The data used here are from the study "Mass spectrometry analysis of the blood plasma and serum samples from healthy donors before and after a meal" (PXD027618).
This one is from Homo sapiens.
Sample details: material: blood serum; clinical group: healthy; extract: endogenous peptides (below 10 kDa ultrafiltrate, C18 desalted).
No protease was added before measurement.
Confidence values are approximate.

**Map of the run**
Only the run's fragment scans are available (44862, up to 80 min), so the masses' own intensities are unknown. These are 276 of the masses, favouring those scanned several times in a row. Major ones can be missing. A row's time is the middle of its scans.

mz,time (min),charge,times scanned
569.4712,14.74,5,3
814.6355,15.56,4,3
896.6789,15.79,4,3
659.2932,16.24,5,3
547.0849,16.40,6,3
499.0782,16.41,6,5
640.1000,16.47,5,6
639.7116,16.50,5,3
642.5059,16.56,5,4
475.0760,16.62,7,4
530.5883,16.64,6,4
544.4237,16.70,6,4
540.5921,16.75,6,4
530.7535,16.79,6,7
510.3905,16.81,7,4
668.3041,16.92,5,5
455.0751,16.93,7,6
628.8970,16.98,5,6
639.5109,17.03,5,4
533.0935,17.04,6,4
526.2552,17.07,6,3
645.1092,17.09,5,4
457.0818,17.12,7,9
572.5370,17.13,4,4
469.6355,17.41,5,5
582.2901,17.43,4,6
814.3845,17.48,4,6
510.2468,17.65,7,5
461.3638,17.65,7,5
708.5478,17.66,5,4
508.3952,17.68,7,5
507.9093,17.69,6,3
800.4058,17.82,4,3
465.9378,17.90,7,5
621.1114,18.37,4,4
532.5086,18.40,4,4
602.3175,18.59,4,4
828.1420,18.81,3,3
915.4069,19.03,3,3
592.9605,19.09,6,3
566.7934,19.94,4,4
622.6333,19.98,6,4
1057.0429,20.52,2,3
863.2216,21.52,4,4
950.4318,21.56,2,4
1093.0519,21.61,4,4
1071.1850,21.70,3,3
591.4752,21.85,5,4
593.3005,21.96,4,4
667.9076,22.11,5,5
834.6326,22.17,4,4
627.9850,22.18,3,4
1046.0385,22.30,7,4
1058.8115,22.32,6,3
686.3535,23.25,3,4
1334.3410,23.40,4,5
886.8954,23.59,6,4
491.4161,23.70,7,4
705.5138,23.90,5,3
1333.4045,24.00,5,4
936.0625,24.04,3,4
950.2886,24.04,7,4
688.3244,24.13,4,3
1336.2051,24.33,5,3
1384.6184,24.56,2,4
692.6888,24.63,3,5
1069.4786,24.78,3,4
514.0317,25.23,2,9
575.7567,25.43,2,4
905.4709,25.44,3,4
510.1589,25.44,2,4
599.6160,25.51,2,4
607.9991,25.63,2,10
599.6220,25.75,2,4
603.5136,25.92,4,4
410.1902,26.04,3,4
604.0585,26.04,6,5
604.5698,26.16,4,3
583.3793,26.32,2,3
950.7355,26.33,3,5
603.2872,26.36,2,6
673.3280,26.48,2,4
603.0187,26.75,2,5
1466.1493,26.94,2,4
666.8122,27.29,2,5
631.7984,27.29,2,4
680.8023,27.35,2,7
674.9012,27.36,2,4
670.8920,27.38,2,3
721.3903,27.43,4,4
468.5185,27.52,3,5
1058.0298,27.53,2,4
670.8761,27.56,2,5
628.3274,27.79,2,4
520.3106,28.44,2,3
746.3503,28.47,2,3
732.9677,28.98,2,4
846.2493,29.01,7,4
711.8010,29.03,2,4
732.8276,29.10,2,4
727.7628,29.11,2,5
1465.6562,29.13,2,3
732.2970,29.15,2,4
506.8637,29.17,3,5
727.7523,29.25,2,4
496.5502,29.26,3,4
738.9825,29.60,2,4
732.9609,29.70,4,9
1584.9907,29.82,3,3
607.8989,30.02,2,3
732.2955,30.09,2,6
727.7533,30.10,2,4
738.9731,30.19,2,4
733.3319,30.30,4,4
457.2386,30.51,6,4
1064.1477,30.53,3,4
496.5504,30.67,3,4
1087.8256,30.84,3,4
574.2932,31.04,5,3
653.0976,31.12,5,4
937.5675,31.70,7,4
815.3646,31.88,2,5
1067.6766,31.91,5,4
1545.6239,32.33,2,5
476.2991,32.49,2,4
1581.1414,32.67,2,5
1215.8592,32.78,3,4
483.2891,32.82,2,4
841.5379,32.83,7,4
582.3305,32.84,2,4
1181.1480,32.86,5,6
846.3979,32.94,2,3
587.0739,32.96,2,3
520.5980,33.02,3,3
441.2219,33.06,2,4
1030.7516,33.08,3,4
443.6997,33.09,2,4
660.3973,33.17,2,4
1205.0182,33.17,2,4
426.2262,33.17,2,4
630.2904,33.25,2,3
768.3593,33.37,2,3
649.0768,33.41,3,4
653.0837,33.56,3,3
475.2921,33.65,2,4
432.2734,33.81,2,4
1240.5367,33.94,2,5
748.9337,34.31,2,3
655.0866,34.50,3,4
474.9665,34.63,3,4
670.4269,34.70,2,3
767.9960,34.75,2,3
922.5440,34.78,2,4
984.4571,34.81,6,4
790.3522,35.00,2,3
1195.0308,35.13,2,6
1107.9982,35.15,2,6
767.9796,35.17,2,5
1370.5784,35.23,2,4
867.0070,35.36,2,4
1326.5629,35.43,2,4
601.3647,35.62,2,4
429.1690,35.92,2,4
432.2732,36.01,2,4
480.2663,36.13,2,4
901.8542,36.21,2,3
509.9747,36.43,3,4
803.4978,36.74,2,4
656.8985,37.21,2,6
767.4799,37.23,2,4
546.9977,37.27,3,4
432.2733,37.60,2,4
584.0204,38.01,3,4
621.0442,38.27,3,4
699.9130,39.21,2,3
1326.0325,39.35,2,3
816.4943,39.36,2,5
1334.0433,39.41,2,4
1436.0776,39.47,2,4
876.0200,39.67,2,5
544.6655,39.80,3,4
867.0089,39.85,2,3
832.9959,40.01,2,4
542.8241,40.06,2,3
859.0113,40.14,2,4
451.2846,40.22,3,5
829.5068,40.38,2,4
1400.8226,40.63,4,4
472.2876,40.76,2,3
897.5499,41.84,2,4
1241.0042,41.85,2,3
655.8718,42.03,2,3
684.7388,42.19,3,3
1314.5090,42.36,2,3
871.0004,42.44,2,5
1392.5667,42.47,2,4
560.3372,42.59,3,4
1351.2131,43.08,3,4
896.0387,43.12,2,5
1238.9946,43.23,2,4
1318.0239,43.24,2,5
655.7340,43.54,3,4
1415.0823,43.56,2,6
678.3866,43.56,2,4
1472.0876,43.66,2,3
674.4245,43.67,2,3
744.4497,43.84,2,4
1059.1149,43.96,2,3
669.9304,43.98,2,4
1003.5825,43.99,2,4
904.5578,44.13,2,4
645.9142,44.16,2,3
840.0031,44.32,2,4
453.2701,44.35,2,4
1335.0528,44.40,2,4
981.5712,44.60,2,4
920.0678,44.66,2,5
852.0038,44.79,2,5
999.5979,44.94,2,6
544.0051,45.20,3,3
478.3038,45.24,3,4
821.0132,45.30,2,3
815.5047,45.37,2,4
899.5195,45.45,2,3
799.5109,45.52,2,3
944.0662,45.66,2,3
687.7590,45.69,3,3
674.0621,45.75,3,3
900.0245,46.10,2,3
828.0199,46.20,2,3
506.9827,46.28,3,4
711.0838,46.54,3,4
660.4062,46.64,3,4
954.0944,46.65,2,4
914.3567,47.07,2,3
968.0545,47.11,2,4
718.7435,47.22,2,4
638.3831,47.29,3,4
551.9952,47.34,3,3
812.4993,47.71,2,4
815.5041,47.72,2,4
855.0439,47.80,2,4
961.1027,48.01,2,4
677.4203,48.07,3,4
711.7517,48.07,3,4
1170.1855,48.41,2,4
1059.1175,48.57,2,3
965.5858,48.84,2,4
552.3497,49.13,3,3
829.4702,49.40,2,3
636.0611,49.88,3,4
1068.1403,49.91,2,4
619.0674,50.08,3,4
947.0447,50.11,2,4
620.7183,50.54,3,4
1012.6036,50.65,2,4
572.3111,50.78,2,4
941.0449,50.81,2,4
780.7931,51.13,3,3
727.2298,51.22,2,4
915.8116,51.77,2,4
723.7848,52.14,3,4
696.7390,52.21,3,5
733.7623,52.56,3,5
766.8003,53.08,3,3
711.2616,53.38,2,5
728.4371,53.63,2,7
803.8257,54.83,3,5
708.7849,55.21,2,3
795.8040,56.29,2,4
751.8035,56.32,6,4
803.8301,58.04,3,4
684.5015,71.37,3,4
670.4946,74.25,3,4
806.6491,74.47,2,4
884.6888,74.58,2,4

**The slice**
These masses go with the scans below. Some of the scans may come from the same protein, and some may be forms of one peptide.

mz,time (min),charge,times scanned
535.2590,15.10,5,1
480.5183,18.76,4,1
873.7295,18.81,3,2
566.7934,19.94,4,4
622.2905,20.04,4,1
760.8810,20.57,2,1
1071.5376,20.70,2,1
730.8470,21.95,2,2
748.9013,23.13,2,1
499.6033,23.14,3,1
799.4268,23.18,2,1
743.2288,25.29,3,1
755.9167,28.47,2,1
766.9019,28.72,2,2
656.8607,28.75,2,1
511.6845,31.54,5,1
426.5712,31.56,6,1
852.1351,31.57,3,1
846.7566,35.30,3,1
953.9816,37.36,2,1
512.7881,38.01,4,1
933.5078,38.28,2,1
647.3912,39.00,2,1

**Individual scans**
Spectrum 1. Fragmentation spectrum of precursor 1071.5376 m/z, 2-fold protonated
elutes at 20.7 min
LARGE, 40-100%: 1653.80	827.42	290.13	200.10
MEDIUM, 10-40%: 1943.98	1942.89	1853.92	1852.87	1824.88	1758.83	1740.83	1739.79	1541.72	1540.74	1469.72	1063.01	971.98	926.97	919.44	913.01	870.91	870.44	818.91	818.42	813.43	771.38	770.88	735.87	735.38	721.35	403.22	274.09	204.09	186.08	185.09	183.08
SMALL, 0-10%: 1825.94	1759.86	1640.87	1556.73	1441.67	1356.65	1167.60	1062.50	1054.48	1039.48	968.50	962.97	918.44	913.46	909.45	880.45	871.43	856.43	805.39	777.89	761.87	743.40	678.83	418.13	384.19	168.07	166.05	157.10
Possible sequences:
* AQPSPTTERAKSQEEVLPSS - 90%
Source protein: Bridging integrator 2 (BIN2, Q9UBW5)
What each peak is: 183.08 b2-NH3 | 200.10 b2 | 290.13 y3 | 384.19 b4 | 403.22 y4 | 870.44 b16^2+ | 871.43 y16-NH3^2+ | 918.44 b17-NH3^2+ | 926.97 b17^2+ | 962.97 y18-H2O^2+ | 968.50 b9 | 971.98 y18^2+ | 1063.01 precursor-NH3^2+ | 1167.60 b11

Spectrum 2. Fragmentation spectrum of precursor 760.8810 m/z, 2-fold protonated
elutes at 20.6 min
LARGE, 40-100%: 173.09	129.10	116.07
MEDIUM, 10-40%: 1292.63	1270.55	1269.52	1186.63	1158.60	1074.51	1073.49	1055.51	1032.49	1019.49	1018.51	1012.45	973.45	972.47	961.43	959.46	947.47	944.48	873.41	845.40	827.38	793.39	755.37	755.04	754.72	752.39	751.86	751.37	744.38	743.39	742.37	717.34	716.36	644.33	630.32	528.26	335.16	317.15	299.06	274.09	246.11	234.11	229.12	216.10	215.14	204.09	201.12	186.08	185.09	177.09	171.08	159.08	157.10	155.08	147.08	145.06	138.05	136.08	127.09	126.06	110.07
Possible sequences:
* VEGSTDRQVTITGSA - 98%
Source protein: Poly(rC)-binding protein 2 (PCBP2, Q15366)
What each peak is: 159.08 y2-H2O | 177.09 y2 | 201.12 a2 | 216.10 y3-H2O | 229.12 b2 | 234.11 y3 | 246.11 int. GST | 317.15 y4-H2O | 335.16 y4 | 528.26 b10-H2O^2+ | 644.33 b12^2+ | 716.36 b14^2+ | 873.41 b8 | 972.47 b9 | 1055.51 b10-H2O | 1186.63 b11 | 1292.63 y13

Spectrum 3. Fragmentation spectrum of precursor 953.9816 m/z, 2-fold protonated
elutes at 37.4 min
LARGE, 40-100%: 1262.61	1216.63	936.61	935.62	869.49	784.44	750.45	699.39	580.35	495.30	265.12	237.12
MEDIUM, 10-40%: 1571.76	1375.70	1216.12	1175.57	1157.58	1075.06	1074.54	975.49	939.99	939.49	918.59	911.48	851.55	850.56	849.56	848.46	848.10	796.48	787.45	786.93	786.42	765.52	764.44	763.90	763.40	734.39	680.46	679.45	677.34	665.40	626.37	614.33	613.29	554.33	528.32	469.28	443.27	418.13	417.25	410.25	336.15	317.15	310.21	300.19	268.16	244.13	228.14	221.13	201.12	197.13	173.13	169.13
Possible sequences:
* TYAPVISAEKAYHEQLS - 90%
Source protein: Tubulin alpha-1A chain (TUBA1A, Q71U36) (or a close relative)
What each peak is: 201.12 y2-H2O | 237.12 a2 | 265.12 b2 | 336.15 b3 | 613.29 y5 | 786.42 y14^2+ | 975.49 y8 | 1175.57 y10 | 1262.61 y11 | 1375.70 y12

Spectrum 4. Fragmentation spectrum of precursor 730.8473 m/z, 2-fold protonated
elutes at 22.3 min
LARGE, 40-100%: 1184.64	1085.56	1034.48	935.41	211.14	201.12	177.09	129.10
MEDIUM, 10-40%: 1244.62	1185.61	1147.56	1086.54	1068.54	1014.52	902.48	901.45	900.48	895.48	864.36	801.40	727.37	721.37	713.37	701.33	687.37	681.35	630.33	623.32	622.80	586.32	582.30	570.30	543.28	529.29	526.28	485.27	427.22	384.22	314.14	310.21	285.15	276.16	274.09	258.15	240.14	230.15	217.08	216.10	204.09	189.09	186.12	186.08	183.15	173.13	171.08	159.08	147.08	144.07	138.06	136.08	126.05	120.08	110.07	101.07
Possible sequences:
* TDPLVAERAGTDES - 90%
Source protein: Platelet glycoprotein Ib beta chain (GP1BB, P13224)
What each peak is: 189.09 a2 | 217.08 b2 | 314.14 b3 | 427.22 b4 | 526.28 b5 | 622.80 y12^2+ | 864.36 y8 | 935.41 y9 | 1034.48 y10 | 1147.56 y11 | 1244.62 y12

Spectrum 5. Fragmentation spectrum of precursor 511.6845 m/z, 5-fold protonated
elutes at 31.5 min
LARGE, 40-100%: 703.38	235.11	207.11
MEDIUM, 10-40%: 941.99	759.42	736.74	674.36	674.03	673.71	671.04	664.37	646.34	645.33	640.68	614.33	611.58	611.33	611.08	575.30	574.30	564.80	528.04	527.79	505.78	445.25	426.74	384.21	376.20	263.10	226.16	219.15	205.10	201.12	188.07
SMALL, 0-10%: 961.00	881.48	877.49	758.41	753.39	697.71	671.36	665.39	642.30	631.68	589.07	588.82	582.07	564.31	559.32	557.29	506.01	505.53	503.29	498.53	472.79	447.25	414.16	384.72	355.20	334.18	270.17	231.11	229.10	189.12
Possible sequences:
* ISFVPKETGEHLVHVKKNGQHVA - 90%
Source protein: Filamin-A (FLNA, P21333)
What each peak is: 189.12 y2 | 201.12 b2 | 559.32 y10^2+ | 665.39 y12^2+ | 671.04 y18^3+ | 703.38 y19^3+ | 753.39 y7 | 877.49 y16^2+ | 881.48 y8 | 941.99 y17^2+

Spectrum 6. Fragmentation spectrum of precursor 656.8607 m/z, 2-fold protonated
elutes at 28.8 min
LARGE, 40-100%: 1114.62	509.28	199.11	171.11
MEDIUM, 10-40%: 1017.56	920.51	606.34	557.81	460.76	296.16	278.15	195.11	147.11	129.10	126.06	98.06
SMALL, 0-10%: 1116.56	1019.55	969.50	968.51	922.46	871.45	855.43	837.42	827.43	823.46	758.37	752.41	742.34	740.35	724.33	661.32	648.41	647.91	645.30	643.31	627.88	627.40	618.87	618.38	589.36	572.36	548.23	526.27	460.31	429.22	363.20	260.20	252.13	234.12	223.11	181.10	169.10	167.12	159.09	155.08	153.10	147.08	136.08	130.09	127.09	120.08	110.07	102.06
Possible sequences:
* TPPPPAYESIIK - 99%
Source protein: Myc target protein 1 (MYCT1, Q8N699)
What each peak is: 102.06 imm(E) | 129.10 y1-H2O | 130.09 y1-NH3 | 136.08 imm(Y) | 147.11 y1 | 167.12 int. PP-CO | 169.10 int. PA | 171.11 a2 | 181.10 b2-H2O | 195.11 int. PP | 199.11 b2 | 260.20 y2 | 278.15 b3-H2O | 296.16 b3 | 363.20 int. PPPA | 429.22 int. PPAY | 460.31 y4 | 460.76 y8^2+ | 509.28 y9^2+ | 526.27 int. PPPAY | 548.23 int. PAYES | 557.81 y10^2+ | 589.36 y5 | 606.34 y11^2+ | 661.32 int. PAYESI | 752.41 y6 | 823.46 y7 | 920.51 y8 | 1017.56 y9 | 1114.62 y10

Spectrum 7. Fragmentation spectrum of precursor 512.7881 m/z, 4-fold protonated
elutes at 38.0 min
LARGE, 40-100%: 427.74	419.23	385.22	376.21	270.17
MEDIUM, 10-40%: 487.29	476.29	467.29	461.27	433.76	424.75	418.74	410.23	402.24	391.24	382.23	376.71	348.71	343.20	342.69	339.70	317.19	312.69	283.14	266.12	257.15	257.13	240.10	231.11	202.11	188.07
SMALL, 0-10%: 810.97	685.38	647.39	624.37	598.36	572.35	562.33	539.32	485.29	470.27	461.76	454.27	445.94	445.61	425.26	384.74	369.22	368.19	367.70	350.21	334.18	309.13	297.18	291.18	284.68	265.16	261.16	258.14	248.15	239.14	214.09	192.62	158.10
Possible sequences:
* [Acetyl]-AEGKAGGAAGLFAKQVQKKF - 60%
Source protein: Bridging integrator 2 (BIN2, Q9UBW5), if the peptide is right
What each peak is: 562.33 y9^2+ | 647.39 y11^2+ | 810.97 y16^2+

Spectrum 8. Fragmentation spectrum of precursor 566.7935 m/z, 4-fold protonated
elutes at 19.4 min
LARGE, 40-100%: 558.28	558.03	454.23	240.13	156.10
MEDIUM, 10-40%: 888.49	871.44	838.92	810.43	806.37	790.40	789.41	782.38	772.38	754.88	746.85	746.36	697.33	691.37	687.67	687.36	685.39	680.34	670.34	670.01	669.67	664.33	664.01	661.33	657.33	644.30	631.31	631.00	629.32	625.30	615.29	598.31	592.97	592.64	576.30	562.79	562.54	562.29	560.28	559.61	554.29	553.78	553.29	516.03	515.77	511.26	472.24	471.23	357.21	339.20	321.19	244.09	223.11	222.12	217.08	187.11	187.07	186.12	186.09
Possible sequences:
* EKVDVGKDQEFTVKSKGAGGQG - 90%
Source protein: Filamin-A (FLNA, P21333)
What each peak is: 186.09 y2-H2O | 186.12 int. GK | 187.07 y2-NH3 | 240.13 b2-H2O | 244.09 y3-NH3 | 339.20 b3-H2O | 357.21 b3 | 454.23 b4-H2O | 472.24 b4 | 553.29 b5-H2O | 554.29 b5-NH3 | 560.28 y12-NH3^2+ | 562.29 precursor-H2O^4+ | 562.54 precursor-NH3^4+ | 562.79 precursor-NH3^4+ iso1 | 598.31 y18^3+ | 644.30 y8-NH3 | 661.33 y8 | 669.67 y20^3+ | 680.34 b12-NH3^2+ | 746.36 y15-NH3^2+ | 754.88 y15^2+ | 772.38 y9-NH3 | 789.41 y9 | 838.92 y17-NH3^2+ | 871.44 b8 | 888.49 y10

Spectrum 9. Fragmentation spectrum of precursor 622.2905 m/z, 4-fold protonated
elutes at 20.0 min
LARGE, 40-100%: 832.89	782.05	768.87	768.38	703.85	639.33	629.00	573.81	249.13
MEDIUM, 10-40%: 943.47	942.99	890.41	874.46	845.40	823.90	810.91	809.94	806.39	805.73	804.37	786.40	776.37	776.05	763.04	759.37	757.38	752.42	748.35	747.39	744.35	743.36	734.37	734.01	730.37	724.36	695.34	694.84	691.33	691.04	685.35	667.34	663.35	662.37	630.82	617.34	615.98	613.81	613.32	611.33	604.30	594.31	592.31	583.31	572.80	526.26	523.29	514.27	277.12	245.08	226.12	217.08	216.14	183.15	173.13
Possible sequences:
* ETKGQYDEEEMTMQQAKRRQ - 90%
Source protein: Desmoglein-3 (DSG3, P32926)
What each peak is: 523.29 y8^2+ | 526.26 b5-H2O | 573.81 y9^2+ | 630.82 y10-NH3^2+ | 639.33 y10^2+ | 694.84 y11-H2O^2+ | 695.34 y11-NH3^2+ | 703.85 y11^2+ | 759.37 y12-H2O^2+ | 768.38 y12^2+ | 804.37 b7-H2O | 823.90 y13-H2O^2+ | 832.89 y13^2+ | 890.41 y14^2+

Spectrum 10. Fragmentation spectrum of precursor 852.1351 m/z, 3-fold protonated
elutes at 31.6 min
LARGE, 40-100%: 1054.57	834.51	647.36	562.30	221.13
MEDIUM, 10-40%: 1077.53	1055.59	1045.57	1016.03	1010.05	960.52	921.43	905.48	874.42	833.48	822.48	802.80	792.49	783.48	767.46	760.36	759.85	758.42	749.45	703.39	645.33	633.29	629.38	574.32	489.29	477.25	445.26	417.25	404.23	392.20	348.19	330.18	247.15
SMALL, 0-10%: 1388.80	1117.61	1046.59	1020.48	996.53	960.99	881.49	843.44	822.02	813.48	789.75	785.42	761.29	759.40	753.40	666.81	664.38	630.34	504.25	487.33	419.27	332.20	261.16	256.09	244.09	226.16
Possible sequences:
* ISFVPKETGEHLVHVKKNGQHVA - 60%
Source protein: Filamin-A (FLNA, P21333), if the peptide is right
What each peak is: 330.18 b3-H2O | 348.19 b3 | 753.40 y7 | 785.42 y21^3+ | 881.49 y8 | 1045.57 y19-H2O^2+ | 1054.57 y19^2+ | 1117.61 y10

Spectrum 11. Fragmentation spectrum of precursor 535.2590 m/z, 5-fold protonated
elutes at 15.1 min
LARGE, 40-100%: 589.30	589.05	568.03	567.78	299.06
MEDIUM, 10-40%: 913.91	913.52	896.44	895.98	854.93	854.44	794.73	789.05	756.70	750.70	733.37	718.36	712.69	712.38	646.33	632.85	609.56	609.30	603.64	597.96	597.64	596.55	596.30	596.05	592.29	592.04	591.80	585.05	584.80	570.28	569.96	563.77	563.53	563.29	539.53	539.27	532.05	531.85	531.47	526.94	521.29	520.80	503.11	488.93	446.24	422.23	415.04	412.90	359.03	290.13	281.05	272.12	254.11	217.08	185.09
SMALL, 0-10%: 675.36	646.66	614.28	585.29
Possible sequences:
* SLRMTSELESSLTSM[Oxidation]DWLPQLTM - 45%
* SLRM[Oxidation]TSELESSLTSMDWLPQLTM - 10%
* RDGSRHPGSSHRDTASHVQSSPVQS - 5%
Source protein: Forkhead box protein J3 (FOXJ3, Q9UPW0), if the peptide is right
What each peak is (best match): 531.85 precursor-NH3^5+ | 532.05 precursor-NH3^5+ iso1 | 567.78 b10^2+ | 589.30 b5 | 718.36 b13^2+

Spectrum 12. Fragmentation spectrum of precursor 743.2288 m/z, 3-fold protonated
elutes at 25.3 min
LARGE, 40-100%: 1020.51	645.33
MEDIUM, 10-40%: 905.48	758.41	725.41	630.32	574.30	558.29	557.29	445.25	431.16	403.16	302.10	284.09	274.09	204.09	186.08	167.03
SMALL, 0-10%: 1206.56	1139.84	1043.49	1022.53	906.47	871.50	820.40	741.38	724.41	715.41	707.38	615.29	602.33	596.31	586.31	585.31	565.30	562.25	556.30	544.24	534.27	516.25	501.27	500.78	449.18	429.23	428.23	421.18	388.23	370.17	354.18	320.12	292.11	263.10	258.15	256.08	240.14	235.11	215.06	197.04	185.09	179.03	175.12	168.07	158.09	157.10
Possible sequences: no peptide assigned

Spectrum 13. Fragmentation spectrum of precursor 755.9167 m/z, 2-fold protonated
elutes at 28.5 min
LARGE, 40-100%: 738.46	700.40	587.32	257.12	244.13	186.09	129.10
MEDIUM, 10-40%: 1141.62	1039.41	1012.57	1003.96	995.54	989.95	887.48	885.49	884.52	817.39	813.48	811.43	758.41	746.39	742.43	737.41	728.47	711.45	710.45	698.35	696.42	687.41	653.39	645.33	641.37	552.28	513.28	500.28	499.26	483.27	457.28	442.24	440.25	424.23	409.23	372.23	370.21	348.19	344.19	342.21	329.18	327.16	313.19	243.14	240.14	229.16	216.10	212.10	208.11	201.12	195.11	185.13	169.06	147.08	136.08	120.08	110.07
Possible sequences:
* GQALEQAIISQKPQ - 99%
Source protein: Tyrosine-protein kinase SYK (SYK, P43405)
What each peak is: 147.08 y1 | 169.06 b2-NH3 | 185.13 int. AL | 186.09 b2 | 201.12 int. IS | 216.10 int. SQ | 244.13 y2 | 257.12 b3 | 313.19 int. QAL | 342.21 a4 | 344.19 int. SQK | 370.21 b4 | 372.23 y3 | 457.28 int. ISQK | 499.26 b5 | 500.28 y4 | 587.32 y5 | 698.35 b7 | 700.40 y6 | 811.43 b8 | 813.48 y7 | 884.52 y8 | 995.54 y9-NH3 | 1012.57 y9 | 1141.62 y10

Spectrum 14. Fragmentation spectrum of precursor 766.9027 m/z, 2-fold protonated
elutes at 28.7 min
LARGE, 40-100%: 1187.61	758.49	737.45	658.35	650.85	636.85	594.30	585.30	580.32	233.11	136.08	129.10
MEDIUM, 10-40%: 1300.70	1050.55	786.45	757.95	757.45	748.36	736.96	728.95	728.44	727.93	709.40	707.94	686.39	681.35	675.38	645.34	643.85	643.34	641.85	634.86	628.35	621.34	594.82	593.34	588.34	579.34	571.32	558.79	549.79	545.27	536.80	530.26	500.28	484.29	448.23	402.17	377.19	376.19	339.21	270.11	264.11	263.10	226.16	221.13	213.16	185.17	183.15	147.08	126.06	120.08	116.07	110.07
Possible sequences:
* DGPKFLKSGDAAIVD - 99%
Source protein: Elongation factor 1-alpha 1 (EEF1A1, P68104) (or a close relative)
What each peak is: 120.08 imm(F) | 233.11 y2 | 270.11 b3 | 545.27 b5 | 549.79 b11-H2O^2+ | 558.79 b11^2+ | 585.30 b12-H2O^2+ | 594.30 b12^2+ | 641.85 b13-H2O^2+ | 650.85 b13^2+ | 658.35 b6 | 709.40 y14^2+ | 786.45 b7 | 1187.61 b12 | 1300.70 b13

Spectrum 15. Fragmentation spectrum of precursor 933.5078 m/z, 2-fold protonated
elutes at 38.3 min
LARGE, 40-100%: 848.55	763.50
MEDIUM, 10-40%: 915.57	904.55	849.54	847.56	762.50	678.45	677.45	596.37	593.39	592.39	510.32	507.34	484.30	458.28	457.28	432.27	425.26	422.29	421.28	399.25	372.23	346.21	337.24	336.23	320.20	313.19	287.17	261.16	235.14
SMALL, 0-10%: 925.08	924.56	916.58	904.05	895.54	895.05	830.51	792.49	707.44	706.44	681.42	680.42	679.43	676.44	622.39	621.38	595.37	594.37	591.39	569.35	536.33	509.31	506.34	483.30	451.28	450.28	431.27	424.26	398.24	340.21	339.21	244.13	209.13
Possible sequences:
* NLQGQALEQAIISQKPQ - 60%
Source protein: Tyrosine-protein kinase SYK (SYK, P43405), if the peptide is right
What each peak is: 244.13 y2 | 372.23 y3

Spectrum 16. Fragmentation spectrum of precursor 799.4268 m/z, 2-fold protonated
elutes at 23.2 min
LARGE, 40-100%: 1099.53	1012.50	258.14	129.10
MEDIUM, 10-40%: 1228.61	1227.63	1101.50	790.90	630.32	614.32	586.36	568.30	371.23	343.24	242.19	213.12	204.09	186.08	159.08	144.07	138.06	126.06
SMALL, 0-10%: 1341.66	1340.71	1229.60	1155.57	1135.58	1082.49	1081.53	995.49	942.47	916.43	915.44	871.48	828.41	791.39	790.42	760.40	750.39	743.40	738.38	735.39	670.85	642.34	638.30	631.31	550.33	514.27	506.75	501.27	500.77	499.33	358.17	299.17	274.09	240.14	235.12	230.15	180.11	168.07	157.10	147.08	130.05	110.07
Possible sequences:
* TGVIKSPSWQRPNQ - 99%
Source protein: PDZ and LIM domain protein 5 (PDLIM5, Q96HC4)
What each peak is: 129.10 int. GV-CO | 130.05 y1-NH3 | 147.08 y1 | 157.10 int. GV | 159.08 b2 | 230.15 a3 | 240.14 b3-H2O | 242.19 int. IK | 258.14 b3 | 343.24 a4 | 358.17 y3 | 371.23 b4 | 499.33 b5 | 506.75 y8^2+ | 514.27 y4 | 568.30 int. WQRP | 586.36 b6 | 614.32 y10^2+ | 642.34 y5 | 670.85 y11^2+ | 790.42 precursor-H2O^2+ | 790.90 precursor-NH3^2+ | 828.41 y6 | 915.44 y7 | 1012.50 y8 | 1081.53 y9-H2O | 1082.49 y9-NH3 | 1099.53 y9 | 1227.63 y10 | 1340.71 y11

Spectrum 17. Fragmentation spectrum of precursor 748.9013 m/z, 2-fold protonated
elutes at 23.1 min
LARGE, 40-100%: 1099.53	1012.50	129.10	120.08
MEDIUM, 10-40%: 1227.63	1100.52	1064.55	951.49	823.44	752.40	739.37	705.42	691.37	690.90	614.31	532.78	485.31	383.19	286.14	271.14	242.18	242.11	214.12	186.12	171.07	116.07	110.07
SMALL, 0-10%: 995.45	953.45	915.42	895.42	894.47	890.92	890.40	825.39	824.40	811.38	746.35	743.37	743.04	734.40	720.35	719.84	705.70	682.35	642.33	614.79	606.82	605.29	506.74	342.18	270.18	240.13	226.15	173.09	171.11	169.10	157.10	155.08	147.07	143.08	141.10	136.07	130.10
Relative to scan 16, the neutral mass is about 101.05 Da lighter. The peaks in common include scan 16's y1, y5, y8, y8^2+, y9, y10 and y10^2+. Shifted by that mass: that scan's b3 to 157.10 (b2 here), b4 to 270.18 (b3 here), b6 to 485.31 (b5 here).
Possible sequences:
* GVIKSPSWQRPNQ - 99%
Source protein: PDZ and LIM domain protein 5 (PDLIM5, Q96HC4)
What each peak is: 129.10 a2 | 130.10 a2 iso1 | 147.07 y1 | 157.10 b2 | 242.18 a3 | 270.18 b3 | 485.31 b5 | 506.74 y8^2+ | 614.31 y10^2+ | 642.33 y5 | 811.38 y6-NH3 | 1012.50 y8 | 1099.53 y9 | 1227.63 y10

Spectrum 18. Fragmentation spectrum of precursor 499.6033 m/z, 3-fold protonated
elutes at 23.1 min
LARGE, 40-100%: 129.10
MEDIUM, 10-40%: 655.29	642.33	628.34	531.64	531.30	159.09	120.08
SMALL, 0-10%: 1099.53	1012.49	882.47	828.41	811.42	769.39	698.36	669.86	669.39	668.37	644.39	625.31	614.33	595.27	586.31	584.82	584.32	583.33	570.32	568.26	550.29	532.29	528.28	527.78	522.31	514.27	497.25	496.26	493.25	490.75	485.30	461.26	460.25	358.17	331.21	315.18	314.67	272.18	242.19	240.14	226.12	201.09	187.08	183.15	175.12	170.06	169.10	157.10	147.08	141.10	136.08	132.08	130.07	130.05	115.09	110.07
Same neutral mass as scan 17, at another charge and at about the same time. Recurring here: that scan's b2, b5, y1, y5, y8 and y9.
Possible sequences:
* GVIKSPSWQRPNQ - 99%
Source protein: PDZ and LIM domain protein 5 (PDLIM5, Q96HC4)
What each peak is: 129.10 a2 | 147.08 y1 | 157.10 b2 | 159.09 imm(W) | 242.19 a3 | 358.17 y3 | 485.30 b5 | 496.26 y4-H2O | 497.25 y4-NH3 | 514.27 y4 | 570.32 b10^2+ | 625.31 y5-NH3 | 642.33 y5 | 669.39 b7 | 828.41 y6 | 1012.49 y8 | 1099.53 y9

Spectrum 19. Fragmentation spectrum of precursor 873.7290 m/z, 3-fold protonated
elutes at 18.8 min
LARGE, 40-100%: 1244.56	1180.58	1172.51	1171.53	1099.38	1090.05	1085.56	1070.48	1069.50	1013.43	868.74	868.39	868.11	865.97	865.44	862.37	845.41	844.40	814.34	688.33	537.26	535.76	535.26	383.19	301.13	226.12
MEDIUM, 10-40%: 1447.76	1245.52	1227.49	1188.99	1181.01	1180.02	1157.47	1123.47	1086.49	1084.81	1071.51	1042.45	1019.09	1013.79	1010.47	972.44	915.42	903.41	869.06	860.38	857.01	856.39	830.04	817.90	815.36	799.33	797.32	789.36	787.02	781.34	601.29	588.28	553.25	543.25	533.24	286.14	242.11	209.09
Possible sequences:
* NKKDDTKETDSLSDEVTHNSNQN - 90%
Source protein: Erbin (ERBIN, Q96RT1)
What each peak is: 226.12 b2-NH3 | 588.28 b10^2+ | 601.29 b5 | 688.33 b12^2+ | 789.36 b14^2+ | 797.32 y7-NH3 | 814.34 y7 | 903.41 b16^2+ | 1042.45 y9 | 1070.48 b19-H2O^2+ | 1157.47 y10 | 1171.53 b21-NH3^2+ | 1180.02 b21^2+ | 1227.49 y11-NH3 | 1244.56 b11-H2O

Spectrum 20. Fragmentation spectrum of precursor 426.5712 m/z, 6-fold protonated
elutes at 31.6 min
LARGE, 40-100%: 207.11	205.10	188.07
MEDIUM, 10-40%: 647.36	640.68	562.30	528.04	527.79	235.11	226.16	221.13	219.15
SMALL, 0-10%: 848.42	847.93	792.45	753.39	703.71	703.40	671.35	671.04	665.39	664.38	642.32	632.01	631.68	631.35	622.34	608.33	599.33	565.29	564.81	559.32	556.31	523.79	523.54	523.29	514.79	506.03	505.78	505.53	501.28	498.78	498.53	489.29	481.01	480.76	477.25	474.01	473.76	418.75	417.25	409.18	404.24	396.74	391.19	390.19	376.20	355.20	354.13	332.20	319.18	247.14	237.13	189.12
The same neutral mass as scan 5, at another charge and at about the same time. The peaks in common include that scan's y2, y7, y10^2+, y12^2+ and y18^3+.
Possible sequences:
* ISFVPKETGEHLVHVKKNGQHVA - 60%
Source protein: Filamin-A (FLNA, P21333), if the peptide is right
What each peak is: 189.12 y2 | 559.32 y10^2+ | 665.39 y12^2+ | 671.04 y18^3+ | 753.39 y7

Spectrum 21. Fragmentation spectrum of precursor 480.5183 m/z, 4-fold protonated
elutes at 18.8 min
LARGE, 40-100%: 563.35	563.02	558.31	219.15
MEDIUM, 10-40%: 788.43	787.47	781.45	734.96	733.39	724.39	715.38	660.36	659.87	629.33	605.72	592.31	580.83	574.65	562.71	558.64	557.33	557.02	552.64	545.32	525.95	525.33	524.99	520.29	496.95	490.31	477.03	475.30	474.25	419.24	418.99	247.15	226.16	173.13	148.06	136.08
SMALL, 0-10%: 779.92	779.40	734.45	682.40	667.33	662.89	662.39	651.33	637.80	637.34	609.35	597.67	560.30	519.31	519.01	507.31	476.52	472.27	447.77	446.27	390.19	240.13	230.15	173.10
Possible sequences:
* FVPKETGEHLVHVKKNG - 99%
Source protein: Filamin-A (FLNA, P21333)
What each peak is: 219.15 a2 | 247.15 b2 | 418.99 y15^4+ | 419.24 y15^4+ iso1 | 446.27 y4 | 447.77 y8^2+ | 525.95 y14^3+ | 558.31 y15^3+ | 580.83 y10^2+ | 609.35 y11^2+ | 659.87 y12^2+ | 682.40 y6 | 715.38 y13-H2O^2+ | 724.39 y13^2+ | 779.92 y14-NH3^2+ | 788.43 y14^2+

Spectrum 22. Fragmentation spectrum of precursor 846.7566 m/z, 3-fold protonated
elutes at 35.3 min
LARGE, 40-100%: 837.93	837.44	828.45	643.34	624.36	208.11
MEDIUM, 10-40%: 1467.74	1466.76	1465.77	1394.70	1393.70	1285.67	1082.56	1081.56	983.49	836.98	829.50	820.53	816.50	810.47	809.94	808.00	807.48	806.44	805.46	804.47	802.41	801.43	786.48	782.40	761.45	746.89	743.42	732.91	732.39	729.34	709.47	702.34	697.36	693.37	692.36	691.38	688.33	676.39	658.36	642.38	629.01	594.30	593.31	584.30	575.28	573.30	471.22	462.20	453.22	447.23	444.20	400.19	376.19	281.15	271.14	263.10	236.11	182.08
Possible sequences:
* ENNEGGKKKPVQAPRMGTFMGVY - 30%
Source protein: Solute carrier family 12 member 5 (SLC12A5, Q9H2X9), if the peptide is right
What each peak is: 182.08 y1 | 281.15 y2 | 1082.56 b10

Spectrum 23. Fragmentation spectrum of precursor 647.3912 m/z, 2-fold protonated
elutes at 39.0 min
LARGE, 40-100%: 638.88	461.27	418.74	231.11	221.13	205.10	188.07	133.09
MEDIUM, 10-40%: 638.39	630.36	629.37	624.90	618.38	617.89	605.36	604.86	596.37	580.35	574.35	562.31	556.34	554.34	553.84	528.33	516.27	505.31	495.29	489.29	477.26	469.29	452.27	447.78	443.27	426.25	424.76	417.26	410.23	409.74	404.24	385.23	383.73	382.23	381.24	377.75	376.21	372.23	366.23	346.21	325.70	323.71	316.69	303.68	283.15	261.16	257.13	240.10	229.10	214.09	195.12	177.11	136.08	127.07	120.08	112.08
Possible sequences: no reliable match

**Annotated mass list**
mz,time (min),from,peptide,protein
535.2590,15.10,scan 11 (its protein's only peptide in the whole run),SLRMTSELESSLTSM[Oxidation]DWLPQLTM (only a guess),"FOXJ3, if the peptide is right (rests on one peptide)"
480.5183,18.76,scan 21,FVPKETGEHLVHVKKNG,FLNA
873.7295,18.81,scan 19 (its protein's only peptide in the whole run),NKKDDTKETDSLSDEVTHNSNQN,ERBIN (rests on one peptide)
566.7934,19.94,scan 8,EKVDVGKDQEFTVKSKGAGGQG,FLNA
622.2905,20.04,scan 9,ETKGQYDEEEMTMQQAKRRQ,DSG3
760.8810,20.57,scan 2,VEGSTDRQVTITGSA,PCBP2
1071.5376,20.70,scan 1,AQPSPTTERAKSQEEVLPSS,BIN2
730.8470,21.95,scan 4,TDPLVAERAGTDES,GP1BB
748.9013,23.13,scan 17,GVIKSPSWQRPNQ,PDLIM5
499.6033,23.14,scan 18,GVIKSPSWQRPNQ,PDLIM5
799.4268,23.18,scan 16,TGVIKSPSWQRPNQ,PDLIM5
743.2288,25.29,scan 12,no label,-
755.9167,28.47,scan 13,GQALEQAIISQKPQ,SYK
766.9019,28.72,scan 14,DGPKFLKSGDAAIVD,EEF1A1 (or a close relative)
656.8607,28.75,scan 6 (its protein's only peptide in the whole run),TPPPPAYESIIK,MYCT1 (rests on one peptide)
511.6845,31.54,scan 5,ISFVPKETGEHLVHVKKNGQHVA,FLNA
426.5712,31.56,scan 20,ISFVPKETGEHLVHVKKNGQHVA (uncertain),"FLNA, if the peptide is right"
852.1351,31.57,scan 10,ISFVPKETGEHLVHVKKNGQHVA (uncertain),"FLNA, if the peptide is right"
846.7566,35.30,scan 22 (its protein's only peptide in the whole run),ENNEGGKKKPVQAPRMGTFMGVY (only a guess),"SLC12A5, if the peptide is right (rests on one peptide)"
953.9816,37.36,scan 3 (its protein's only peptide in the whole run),TYAPVISAEKAYHEQLS,TUBA1A (or a close relative) (rests on one peptide)
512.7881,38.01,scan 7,[Acetyl]-AEGKAGGAAGLFAKQVQKKF (uncertain),"BIN2, if the peptide is right"
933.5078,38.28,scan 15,NLQGQALEQAIISQKPQ (uncertain),"SYK, if the peptide is right"
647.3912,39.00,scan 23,no label,-

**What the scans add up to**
- Scans 5, 8 and 21: 3 peptides of Filamin-A (FLNA, P21333). These scans cover residues 981-1002 and 2009-2031 of its 2647 residues. Scans 10 and 20 may belong here too.
- Scans 16, 17 and 18: 2 peptides of PDZ and LIM domain protein 5 (PDLIM5, Q96HC4). These scans cover residues 355-368 of its 596 residues.